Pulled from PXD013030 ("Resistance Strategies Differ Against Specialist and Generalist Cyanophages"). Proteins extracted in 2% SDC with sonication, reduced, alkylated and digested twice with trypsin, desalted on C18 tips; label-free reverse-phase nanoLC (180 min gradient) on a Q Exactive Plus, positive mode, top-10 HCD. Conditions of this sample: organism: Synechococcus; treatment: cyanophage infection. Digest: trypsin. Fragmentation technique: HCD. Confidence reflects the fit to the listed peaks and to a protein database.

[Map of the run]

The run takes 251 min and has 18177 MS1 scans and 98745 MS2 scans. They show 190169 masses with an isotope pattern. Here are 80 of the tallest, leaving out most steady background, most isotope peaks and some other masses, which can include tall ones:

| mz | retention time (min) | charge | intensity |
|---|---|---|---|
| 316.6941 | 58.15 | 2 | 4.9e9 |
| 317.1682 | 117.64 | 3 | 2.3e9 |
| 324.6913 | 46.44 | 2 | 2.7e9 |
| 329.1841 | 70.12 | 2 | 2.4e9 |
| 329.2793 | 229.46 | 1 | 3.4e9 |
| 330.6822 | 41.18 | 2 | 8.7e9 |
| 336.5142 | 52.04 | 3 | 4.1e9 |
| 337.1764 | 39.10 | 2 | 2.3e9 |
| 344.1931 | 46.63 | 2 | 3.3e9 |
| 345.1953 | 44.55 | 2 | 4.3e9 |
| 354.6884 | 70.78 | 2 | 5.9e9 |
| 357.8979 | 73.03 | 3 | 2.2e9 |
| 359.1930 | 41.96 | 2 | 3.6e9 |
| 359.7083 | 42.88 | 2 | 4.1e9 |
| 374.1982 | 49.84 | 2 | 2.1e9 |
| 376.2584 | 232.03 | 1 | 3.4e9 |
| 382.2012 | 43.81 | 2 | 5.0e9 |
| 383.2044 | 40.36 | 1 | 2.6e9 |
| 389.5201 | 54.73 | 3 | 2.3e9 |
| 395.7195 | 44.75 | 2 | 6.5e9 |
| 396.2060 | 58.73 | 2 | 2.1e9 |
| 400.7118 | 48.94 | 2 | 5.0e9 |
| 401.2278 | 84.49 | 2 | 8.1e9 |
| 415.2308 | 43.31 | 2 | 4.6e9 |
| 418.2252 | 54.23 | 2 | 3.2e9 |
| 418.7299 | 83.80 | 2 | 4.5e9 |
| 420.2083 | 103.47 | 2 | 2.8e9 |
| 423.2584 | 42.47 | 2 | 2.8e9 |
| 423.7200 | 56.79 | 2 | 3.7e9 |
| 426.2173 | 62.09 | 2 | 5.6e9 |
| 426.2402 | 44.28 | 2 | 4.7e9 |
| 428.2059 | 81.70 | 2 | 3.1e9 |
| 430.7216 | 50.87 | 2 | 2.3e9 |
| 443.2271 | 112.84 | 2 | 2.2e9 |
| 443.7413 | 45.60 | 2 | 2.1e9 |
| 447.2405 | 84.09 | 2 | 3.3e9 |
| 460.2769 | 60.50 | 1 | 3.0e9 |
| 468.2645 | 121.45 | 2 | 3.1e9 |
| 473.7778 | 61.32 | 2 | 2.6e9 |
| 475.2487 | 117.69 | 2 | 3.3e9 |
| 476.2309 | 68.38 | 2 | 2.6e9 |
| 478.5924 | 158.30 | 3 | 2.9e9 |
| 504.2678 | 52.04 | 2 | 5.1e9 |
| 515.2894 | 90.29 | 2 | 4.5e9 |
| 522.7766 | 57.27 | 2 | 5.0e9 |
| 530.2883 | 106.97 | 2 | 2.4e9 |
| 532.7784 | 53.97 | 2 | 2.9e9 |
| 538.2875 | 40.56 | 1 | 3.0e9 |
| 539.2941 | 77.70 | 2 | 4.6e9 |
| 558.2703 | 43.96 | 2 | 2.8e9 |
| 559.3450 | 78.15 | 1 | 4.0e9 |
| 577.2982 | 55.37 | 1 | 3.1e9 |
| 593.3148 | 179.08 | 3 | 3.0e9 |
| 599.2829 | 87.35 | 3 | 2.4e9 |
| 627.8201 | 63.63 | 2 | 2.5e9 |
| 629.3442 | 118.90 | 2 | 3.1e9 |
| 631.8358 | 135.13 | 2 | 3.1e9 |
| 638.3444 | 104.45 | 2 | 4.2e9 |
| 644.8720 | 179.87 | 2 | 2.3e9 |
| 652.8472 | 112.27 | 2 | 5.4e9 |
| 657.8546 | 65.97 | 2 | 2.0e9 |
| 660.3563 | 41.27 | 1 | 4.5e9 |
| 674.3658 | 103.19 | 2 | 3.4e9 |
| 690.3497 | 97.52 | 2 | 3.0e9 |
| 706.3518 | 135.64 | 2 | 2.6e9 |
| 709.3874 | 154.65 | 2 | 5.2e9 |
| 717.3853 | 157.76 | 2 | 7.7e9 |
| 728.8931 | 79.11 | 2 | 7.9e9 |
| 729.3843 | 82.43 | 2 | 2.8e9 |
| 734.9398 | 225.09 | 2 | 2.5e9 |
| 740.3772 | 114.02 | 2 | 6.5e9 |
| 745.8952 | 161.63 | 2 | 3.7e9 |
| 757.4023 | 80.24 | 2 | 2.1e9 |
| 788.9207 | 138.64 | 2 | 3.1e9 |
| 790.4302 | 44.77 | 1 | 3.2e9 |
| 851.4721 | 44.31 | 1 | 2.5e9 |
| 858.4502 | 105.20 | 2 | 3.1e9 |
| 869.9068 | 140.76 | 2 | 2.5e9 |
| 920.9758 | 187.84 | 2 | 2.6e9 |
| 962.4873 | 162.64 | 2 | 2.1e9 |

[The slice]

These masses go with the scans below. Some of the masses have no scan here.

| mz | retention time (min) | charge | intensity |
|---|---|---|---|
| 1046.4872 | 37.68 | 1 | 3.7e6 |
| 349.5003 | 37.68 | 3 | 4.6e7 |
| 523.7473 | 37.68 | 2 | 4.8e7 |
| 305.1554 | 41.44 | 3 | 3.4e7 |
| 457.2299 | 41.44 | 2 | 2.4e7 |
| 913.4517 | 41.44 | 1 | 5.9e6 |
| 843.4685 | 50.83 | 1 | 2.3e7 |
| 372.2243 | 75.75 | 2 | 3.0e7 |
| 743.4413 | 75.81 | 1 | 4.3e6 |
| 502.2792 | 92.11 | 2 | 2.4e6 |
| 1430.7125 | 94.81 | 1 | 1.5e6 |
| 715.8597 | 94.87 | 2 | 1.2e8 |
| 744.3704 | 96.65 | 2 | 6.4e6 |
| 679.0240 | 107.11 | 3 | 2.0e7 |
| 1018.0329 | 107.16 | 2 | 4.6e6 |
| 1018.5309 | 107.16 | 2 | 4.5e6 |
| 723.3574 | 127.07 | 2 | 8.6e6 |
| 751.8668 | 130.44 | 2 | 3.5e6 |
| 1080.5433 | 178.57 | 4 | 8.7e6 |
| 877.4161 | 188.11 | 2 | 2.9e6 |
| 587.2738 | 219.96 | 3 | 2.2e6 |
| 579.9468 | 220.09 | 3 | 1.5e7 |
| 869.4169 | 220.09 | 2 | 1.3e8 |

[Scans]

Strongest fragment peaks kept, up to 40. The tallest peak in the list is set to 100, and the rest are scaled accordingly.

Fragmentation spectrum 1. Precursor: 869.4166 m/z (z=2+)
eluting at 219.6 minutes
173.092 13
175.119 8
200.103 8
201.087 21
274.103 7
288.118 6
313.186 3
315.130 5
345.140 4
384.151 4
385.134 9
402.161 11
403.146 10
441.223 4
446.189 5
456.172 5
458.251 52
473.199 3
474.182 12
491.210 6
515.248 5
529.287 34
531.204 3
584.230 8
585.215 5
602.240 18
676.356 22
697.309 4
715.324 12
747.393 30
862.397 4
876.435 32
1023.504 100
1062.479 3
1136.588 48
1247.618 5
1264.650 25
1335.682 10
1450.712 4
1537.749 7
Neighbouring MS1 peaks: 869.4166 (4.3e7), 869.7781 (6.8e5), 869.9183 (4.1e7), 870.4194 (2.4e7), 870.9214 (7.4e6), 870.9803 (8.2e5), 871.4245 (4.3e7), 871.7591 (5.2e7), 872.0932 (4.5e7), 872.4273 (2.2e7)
Assignment: AESDAQIFEAFAPWR (99%)
Assigned peaks:
a_2: 173.09
y_1: 175.12
int AQ: 200.10
b_2: 201.09
int SDA: 274.10
b_3: 288.12
int AQI: 313.19
int DAQ: 315.13
b_4-H2O: 385.13
int SDAQ: 402.16
b_4: 403.15
y_3-NH3: 441.22
a_5: 446.19
b_5-H2O: 456.17
y_3: 458.25
b_5: 474.18
y_4: 529.29
b_6-H2O: 584.23
b_6-NH3: 585.22
b_6: 602.24
y_5: 676.36
b_7-H2O: 697.31
b_7: 715.32
y_6: 747.39
b_8: 862.40
y_7: 876.44
y_8: 1023.50
b_10: 1062.48
y_9: 1136.59
y_10-NH3: 1247.62
y_10: 1264.65
y_11: 1335.68
y_12: 1450.71
y_13: 1537.75

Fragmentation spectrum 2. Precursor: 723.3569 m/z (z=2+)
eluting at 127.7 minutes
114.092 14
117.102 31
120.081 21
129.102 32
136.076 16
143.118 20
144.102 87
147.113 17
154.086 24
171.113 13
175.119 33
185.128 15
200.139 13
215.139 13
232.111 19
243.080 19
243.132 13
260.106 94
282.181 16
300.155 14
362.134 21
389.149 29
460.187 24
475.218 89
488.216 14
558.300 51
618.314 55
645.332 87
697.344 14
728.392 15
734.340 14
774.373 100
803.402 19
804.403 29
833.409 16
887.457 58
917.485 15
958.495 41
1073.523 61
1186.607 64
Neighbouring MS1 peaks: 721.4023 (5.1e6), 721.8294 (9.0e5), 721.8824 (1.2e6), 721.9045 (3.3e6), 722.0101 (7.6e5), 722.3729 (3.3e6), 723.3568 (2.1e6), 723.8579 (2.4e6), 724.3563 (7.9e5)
Assignment: VC(+57.02)LDALESPAASGR (99%)
Assigned peaks:
y_1: 175.12
int AL: 185.13
int LE-CO: 215.14
a_2: 232.11
int LE: 243.13
b_2: 260.11
int LDA: 300.16
int C(+57.02)LD: 389.15
int C(+57.02)LDA: 460.19
b_4: 488.22
y_6: 558.30
y_7: 645.33
y_8: 774.37
y_9: 887.46
y_10: 958.50
y_11: 1073.52
y_12: 1186.61

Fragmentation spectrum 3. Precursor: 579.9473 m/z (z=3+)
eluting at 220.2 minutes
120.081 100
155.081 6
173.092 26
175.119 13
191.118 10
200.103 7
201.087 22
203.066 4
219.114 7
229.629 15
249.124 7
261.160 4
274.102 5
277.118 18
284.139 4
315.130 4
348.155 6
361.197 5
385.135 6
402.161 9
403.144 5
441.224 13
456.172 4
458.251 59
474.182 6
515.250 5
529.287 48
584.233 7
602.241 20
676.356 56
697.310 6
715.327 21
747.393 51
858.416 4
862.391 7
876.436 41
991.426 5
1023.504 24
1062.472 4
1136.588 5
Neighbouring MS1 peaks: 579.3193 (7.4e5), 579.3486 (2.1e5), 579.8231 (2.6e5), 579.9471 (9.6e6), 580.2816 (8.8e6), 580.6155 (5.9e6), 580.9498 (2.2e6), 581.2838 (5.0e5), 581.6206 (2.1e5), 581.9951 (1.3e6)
Same neutral mass as scan 1, at another charge. Recurring here: that scan's y_1, y_3, y_4, y_5, y_6, y_7, y_8 and y_9.
Assignment: AESDAQIFEAFAPWR (99%)
Assigned peaks:
immonium F: 120.08
a_2: 173.09
y_1: 175.12
int AF-CO: 191.12
int AQ: 200.10
b_2: 201.09
int SD: 203.07
int AF: 219.11
y_3++: 229.63
int FE-CO: 249.12
int IF: 261.16
int SDA: 274.10
int FE: 277.12
int PW: 284.14
int DAQ: 315.13
int FEA: 348.16
y_2: 361.20
b_4-H2O: 385.14
int SDAQ: 402.16
b_4: 403.14
y_3-NH3: 441.22
b_5-H2O: 456.17
y_3: 458.25
b_5: 474.18
y_4: 529.29
b_6-H2O: 584.23
b_6: 602.24
y_5: 676.36
b_7-H2O: 697.31
b_7: 715.33
y_6: 747.39
y_7-H2O: 858.42
b_8: 862.39
y_7: 876.44
b_9: 991.43
y_8: 1023.50
b_10: 1062.47
y_9: 1136.59

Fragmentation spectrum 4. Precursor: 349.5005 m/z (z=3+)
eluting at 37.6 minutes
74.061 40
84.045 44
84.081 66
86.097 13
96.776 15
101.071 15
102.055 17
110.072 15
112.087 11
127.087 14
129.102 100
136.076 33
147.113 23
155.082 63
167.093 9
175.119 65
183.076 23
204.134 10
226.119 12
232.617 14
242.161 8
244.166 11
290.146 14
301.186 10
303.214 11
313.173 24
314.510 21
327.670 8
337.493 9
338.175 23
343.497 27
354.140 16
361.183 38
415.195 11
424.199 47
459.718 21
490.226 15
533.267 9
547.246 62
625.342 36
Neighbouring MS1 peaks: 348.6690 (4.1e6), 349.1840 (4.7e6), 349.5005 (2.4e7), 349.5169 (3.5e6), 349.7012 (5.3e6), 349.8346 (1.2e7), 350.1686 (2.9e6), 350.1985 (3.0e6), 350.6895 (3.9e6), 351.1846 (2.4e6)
Assignment: QAGDKGEADR (99%)
Assigned peaks:
immonium E-H2O: 84.05
immonium K-NH3: 84.08
a_1: 101.07
immonium E: 102.06
immonium R-NH3: 112.09
y_1: 175.12
b_2-NH3: 183.08
y_2: 290.15
y_6++: 338.18
parent-H2O+++: 343.50
b_4-H2O: 354.14
y_3: 361.18
y_8-H2O++: 415.20
y_8++: 424.20
y_9++: 459.72
y_4: 490.23
y_5: 547.25

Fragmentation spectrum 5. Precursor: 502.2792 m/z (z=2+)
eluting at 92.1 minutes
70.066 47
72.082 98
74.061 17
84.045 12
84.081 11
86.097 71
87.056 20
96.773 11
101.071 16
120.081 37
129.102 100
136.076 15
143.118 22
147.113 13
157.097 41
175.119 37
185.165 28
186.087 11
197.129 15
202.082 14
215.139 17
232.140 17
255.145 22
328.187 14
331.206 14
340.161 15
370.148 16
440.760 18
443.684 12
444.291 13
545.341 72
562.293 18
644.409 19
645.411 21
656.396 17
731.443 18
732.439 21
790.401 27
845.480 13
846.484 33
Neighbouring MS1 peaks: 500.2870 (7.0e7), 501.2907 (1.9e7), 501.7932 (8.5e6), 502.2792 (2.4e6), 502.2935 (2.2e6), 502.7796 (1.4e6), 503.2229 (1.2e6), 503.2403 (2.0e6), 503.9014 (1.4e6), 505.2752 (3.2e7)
Assignment: VLDIATGTGR as its M+1 isotope (40%); anything else (60%)
Assigned peaks:
immonium V: 72.08
immonium T: 74.06
immonium L/I: 86.10
y_1: 175.12
a_2: 185.17
y_2: 232.14
b_3: 328.19
y_6: 562.29
y_8: 790.40

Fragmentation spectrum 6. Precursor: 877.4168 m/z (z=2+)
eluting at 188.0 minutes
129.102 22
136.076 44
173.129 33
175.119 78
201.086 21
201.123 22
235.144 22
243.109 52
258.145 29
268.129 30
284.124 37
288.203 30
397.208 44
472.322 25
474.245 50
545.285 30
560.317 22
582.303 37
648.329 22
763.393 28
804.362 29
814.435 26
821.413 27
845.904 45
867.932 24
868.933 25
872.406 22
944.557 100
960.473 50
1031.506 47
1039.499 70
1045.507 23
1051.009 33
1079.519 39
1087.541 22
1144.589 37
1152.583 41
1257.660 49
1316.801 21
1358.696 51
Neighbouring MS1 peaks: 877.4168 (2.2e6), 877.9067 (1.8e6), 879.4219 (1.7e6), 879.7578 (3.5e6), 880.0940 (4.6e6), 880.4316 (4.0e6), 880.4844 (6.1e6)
Relative to scan 3, the neutral mass is about 16.00 Da heavier. Recurring here: scan 3's b_2 and y_1. Shifted by that mass: that scan's y_3 to 474.25, y_4 to 545.29, y_6 to 763.39, y_8 to 1039.50, y_9 to 1152.58.
Assignment: AESDAQIFEAFAPW(+15.99)R (60%); AESDAQIFEAFAP(+15.99)WR (10%); anything else (30%)
These differ only in where the modification sits.
Assigned peaks (best match):
y_1: 175.12
b_2: 201.09
y_3: 474.25
y_4: 545.29
y_6: 763.39
y_8: 1039.50
y_9: 1152.58

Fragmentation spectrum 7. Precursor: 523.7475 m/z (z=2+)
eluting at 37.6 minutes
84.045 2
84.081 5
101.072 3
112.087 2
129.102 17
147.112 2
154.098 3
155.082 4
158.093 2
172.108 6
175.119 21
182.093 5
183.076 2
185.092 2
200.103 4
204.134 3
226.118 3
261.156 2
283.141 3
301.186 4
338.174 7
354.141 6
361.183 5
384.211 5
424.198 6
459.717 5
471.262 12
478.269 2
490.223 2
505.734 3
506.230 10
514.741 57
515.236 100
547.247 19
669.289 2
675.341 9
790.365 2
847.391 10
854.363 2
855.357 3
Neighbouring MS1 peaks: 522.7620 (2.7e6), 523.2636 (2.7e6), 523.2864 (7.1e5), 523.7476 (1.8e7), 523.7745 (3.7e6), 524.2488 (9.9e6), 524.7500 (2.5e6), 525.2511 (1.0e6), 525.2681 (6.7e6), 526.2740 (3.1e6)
Same neutral mass as scan 4, at another charge and at about the same time. Recurring here: that scan's y_1, y_3, y_4, y_5, y_6++, y_8++ and y_9++.
Assignment: QAGDKGEADR (99%)
Assigned peaks:
immonium E-H2O: 84.05
immonium K-NH3: 84.08
a_1: 101.07
immonium R-NH3: 112.09
y_1-NH3: 158.09
a_2: 172.11
y_1: 175.12
b_2-H2O: 182.09
b_2-NH3: 183.08
b_2: 200.10
y_6++: 338.17
b_4-H2O: 354.14
y_3: 361.18
y_8++: 424.20
y_9++: 459.72
y_4: 490.22
parent-H2O++: 514.74
parent-NH3++: 515.24
y_5: 547.25
b_7-NH3: 669.29
y_6: 675.34
y_7: 790.37
y_8: 847.39
b_9-H2O: 854.36

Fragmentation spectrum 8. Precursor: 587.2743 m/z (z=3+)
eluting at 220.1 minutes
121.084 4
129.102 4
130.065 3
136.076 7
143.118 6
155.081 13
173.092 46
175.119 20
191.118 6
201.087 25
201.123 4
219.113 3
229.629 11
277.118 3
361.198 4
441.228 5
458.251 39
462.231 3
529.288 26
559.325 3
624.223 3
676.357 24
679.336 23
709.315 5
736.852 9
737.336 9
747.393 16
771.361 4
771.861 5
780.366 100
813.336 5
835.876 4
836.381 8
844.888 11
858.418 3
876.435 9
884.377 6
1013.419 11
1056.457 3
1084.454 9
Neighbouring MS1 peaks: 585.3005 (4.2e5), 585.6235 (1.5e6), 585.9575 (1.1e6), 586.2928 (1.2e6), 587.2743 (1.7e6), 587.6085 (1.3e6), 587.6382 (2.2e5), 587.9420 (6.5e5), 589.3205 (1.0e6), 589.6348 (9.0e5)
Assignment: none found

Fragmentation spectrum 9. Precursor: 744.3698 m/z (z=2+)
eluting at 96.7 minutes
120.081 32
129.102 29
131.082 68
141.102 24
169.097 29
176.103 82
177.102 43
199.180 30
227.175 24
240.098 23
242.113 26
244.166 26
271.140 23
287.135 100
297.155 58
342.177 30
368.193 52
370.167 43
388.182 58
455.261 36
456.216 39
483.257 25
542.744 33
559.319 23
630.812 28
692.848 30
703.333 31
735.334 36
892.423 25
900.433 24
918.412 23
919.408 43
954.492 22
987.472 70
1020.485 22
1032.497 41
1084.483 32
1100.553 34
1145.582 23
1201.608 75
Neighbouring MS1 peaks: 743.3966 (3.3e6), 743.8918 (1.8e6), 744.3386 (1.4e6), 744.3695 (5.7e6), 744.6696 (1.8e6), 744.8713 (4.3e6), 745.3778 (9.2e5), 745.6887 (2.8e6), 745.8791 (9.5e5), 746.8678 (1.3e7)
Assignment: (+57.02)-TQTISTETIHATAG (35%); anything else (65%)
Assigned peaks:
a_1: 131.08
b_2: 287.14
b_3-H2O: 370.17
b_3: 388.18
y_5: 456.22
b_4-H2O: 483.26
y_9: 900.43
y_10: 987.47
y_11: 1100.55
y_12: 1201.61

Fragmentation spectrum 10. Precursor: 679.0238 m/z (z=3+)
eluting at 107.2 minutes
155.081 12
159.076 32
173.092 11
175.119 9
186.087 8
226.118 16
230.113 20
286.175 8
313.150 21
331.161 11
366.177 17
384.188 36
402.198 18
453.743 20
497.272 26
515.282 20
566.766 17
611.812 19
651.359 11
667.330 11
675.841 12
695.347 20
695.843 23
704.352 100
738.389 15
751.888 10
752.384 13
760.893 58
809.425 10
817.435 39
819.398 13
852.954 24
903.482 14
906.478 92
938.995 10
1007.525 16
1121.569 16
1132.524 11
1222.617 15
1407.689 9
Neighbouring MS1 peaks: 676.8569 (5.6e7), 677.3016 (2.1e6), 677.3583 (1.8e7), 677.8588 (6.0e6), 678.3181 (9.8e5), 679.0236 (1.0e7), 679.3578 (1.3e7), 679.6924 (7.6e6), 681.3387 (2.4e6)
Assignment: SAATALIGQTNTPASGGAKYR (99%)
Assigned peaks:
int AT-H2O: 155.08
b_2: 159.08
int AT: 173.09
y_1: 175.12
int GQ: 186.09
b_3: 230.11
int TAL: 286.18
b_4-H2O: 313.15
b_4: 331.16
b_5-H2O: 384.19
b_5: 402.20
y_9++: 453.74
b_6-H2O: 497.27
b_6: 515.28
y_12++: 611.81
y_6: 651.36
y_13-NH3++: 667.33
y_13++: 675.84
y_14-H2O++: 695.35
y_14-NH3++: 695.84
y_14++: 704.35
y_7: 738.39
y_15-H2O++: 751.89
y_15-NH3++: 752.38
y_15++: 760.89
y_8: 809.43
y_16++: 817.44
y_17++: 852.95
y_18++: 903.48
y_9: 906.48
y_19++: 939.00
y_10: 1007.53
y_11: 1121.57
y_12: 1222.62
y_14: 1407.69

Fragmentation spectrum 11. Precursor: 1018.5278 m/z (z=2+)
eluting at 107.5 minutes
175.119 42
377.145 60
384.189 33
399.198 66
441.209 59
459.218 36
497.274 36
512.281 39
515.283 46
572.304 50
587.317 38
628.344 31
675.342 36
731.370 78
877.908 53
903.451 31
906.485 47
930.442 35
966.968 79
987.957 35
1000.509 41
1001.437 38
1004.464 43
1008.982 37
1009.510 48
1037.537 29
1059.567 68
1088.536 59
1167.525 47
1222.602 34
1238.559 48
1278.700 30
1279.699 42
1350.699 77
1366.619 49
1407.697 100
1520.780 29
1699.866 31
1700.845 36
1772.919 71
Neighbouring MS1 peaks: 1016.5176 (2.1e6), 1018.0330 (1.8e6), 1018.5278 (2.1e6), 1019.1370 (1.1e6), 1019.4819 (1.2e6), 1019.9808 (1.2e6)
Assignment: SAATALIGQTNTPASGGAKYR as its M+1 isotope (85%); anything else (15%)
Assigned peaks:
y_1: 175.12
b_5-H2O: 384.19
int PASGGA: 441.21
b_6-H2O: 497.27
b_6: 515.28
y_9: 906.49
parent-NH3++: 1009.51
y_14: 1407.70
y_15: 1520.78

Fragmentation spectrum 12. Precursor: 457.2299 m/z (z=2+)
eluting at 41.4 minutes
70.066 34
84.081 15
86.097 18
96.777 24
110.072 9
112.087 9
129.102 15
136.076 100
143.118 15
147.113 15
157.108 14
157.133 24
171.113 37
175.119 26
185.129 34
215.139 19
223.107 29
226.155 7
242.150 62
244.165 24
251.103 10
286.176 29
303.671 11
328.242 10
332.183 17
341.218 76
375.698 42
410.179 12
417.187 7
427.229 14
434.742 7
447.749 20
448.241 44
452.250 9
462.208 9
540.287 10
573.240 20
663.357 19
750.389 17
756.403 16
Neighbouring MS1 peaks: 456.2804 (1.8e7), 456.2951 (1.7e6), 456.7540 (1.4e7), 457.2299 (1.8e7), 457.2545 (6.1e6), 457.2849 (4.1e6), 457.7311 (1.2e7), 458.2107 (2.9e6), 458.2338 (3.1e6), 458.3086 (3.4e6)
Assignment: YSGHQPPK (99%)
Assigned peaks:
immonium P: 70.07
immonium K-NH3: 84.08
immonium H: 110.07
y_1-H2O: 129.10
immonium Y: 136.08
y_1: 147.11
a_2: 223.11
y_2-H2O: 226.16
y_2: 244.17
b_2: 251.10
y_5++: 303.67
y_6++: 332.18
y_3: 341.22
y_7++: 375.70
int SGHQ: 410.18
y_4-NH3: 452.25
b_5: 573.24
y_6: 663.36
y_7: 750.39

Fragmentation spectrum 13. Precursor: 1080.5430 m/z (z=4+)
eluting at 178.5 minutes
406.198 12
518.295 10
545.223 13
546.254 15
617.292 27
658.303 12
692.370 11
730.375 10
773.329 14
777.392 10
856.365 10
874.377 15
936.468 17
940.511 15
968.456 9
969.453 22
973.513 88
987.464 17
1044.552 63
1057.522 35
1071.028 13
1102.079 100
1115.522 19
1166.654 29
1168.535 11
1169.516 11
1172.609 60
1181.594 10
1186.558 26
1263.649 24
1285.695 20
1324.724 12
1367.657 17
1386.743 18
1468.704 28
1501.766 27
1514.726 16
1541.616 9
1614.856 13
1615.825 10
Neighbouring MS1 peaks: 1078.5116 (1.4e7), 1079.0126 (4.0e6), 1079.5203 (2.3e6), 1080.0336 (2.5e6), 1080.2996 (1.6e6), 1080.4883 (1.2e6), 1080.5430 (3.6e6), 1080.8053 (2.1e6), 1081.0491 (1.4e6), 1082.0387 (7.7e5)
Assignment: SAGAEELDTLQAPVQMTLERALEYIGPDEM(+15.99)LEVTPESIR as its M+1 isotope (50%); SAGAEELDTLQAPVQM(+15.99)TLERALEYIGPDEMLEVTPESIR as its M+1 isotope (10%); anything else (40%)
These differ only in where the modification sits.
Assigned peaks (best match):
int LEY: 406.20
b_6: 545.22
b_7: 658.30
b_8: 773.33
b_9-H2O: 856.37
b_9: 874.38
b_10-H2O: 969.45
b_10: 987.46
b_20++: 1071.03
b_11: 1115.52
b_12-H2O: 1168.54
b_12: 1186.56

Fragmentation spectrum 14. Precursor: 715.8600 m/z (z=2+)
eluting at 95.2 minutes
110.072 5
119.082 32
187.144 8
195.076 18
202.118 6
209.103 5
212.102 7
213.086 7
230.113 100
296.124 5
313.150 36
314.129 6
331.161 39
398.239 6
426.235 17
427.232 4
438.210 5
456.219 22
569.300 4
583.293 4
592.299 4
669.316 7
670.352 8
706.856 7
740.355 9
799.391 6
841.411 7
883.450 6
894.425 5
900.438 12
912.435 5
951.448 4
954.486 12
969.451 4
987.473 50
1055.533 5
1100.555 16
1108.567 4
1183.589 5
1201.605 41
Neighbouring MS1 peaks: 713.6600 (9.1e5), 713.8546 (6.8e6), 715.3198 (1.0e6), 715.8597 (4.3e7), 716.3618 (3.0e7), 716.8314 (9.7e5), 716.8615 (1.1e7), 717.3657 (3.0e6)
Assignment: TQTISTETIHATAG (99%)
Assigned peaks:
immonium H: 110.07
a_2: 202.12
int HA: 209.10
b_2-H2O: 212.10
b_2-NH3: 213.09
b_2: 230.11
b_3-H2O: 313.15
b_3: 331.16
b_4-H2O: 426.24
y_5-H2O: 438.21
y_5: 456.22
y_6: 569.30
b_11-H2O++: 583.29
b_11++: 592.30
y_7: 670.35
parent-H2O++: 706.86
y_8: 799.39
y_9: 900.44
y_10-H2O: 969.45
y_10: 987.47
y_11: 1100.56
b_11: 1183.59
y_12: 1201.61

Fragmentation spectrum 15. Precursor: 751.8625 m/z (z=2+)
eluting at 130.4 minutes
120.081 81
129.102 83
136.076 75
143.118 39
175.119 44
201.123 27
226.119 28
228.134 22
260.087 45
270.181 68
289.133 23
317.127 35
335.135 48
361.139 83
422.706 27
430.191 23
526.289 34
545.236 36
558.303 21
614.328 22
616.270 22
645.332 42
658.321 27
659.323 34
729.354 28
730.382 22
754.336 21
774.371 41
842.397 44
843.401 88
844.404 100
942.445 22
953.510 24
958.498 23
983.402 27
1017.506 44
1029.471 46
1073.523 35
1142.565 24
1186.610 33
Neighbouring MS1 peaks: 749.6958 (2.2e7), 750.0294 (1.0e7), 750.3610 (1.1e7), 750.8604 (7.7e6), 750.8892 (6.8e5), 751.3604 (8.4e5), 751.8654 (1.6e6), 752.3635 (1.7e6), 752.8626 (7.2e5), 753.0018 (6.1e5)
Relative to scan 2, the neutral mass is about 57.01 Da heavier. Recurring here: that scan's y_1, y_6, y_7, y_8, y_10, y_11 and y_12. Shifted by that mass: scan 2's b_4 to 545.24.
Assignment: (+57.02)-VC(+57.02)LDALESPAASGR (90%)
Assigned peaks:
a_1: 129.10
y_1: 175.12
a_2: 289.13
b_2: 317.13
b_4: 545.24
y_6: 558.30
b_5: 616.27
y_7: 645.33
b_6: 729.35
y_8: 774.37
y_10: 958.50
y_11: 1073.52
y_12: 1186.61

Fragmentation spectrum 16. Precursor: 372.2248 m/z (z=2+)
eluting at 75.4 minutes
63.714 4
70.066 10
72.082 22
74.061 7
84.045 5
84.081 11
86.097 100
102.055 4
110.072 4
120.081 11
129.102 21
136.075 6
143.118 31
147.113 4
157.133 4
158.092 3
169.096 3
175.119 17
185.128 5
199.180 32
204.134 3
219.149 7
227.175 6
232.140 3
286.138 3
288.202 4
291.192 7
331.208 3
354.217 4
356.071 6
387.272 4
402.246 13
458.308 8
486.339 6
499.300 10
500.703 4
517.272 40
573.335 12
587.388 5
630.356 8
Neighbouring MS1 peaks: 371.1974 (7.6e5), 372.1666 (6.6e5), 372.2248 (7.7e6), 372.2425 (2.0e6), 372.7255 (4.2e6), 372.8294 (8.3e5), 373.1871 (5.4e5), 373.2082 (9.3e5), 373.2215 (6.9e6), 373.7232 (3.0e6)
Assignment: LLDAVGR (99%)
Assigned peaks:
immonium V: 72.08
immonium L/I: 86.10
y_1-NH3: 158.09
y_1: 175.12
a_2: 199.18
b_2: 227.18
y_2: 232.14
int DAV: 286.14
y_3: 331.21
y_4: 402.25
y_5: 517.27
y_6: 630.36

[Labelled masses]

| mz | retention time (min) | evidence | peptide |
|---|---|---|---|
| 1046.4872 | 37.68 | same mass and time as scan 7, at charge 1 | QAGDKGEADR |
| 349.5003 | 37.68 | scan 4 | QAGDKGEADR |
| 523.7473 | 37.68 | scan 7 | QAGDKGEADR |
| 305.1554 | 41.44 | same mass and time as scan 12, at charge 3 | YSGHQPPK |
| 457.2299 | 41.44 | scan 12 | YSGHQPPK |
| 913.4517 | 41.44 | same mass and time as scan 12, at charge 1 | YSGHQPPK |
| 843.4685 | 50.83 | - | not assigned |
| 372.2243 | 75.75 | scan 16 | LLDAVGR |
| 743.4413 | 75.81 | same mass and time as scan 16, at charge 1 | LLDAVGR |
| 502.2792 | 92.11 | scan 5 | VLDIATGTGR as its M+1 isotope (only a guess) |
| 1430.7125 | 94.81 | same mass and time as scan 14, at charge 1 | TQTISTETIHATAG |
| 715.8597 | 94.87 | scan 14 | TQTISTETIHATAG |
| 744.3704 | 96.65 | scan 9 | (+57.02)-TQTISTETIHATAG (only a guess) |
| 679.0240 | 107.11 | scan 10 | SAATALIGQTNTPASGGAKYR |
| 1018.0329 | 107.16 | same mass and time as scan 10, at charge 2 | SAATALIGQTNTPASGGAKYR |
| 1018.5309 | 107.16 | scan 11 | SAATALIGQTNTPASGGAKYR as its M+1 isotope |
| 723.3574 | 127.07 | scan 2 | VC(+57.02)LDALESPAASGR |
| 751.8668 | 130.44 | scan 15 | (+57.02)-VC(+57.02)LDALESPAASGR |
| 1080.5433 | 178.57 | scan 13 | SAGAEELDTLQAPVQMTLERALEYIGPDEM(+15.99)LEVTPESIR as its M+1 isotope (only a guess) |
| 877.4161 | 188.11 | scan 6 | AESDAQIFEAFAPW(+15.99)R (uncertain) |
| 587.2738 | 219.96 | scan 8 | not assigned |
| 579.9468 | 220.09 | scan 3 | AESDAQIFEAFAPWR |
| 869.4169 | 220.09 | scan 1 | AESDAQIFEAFAPWR |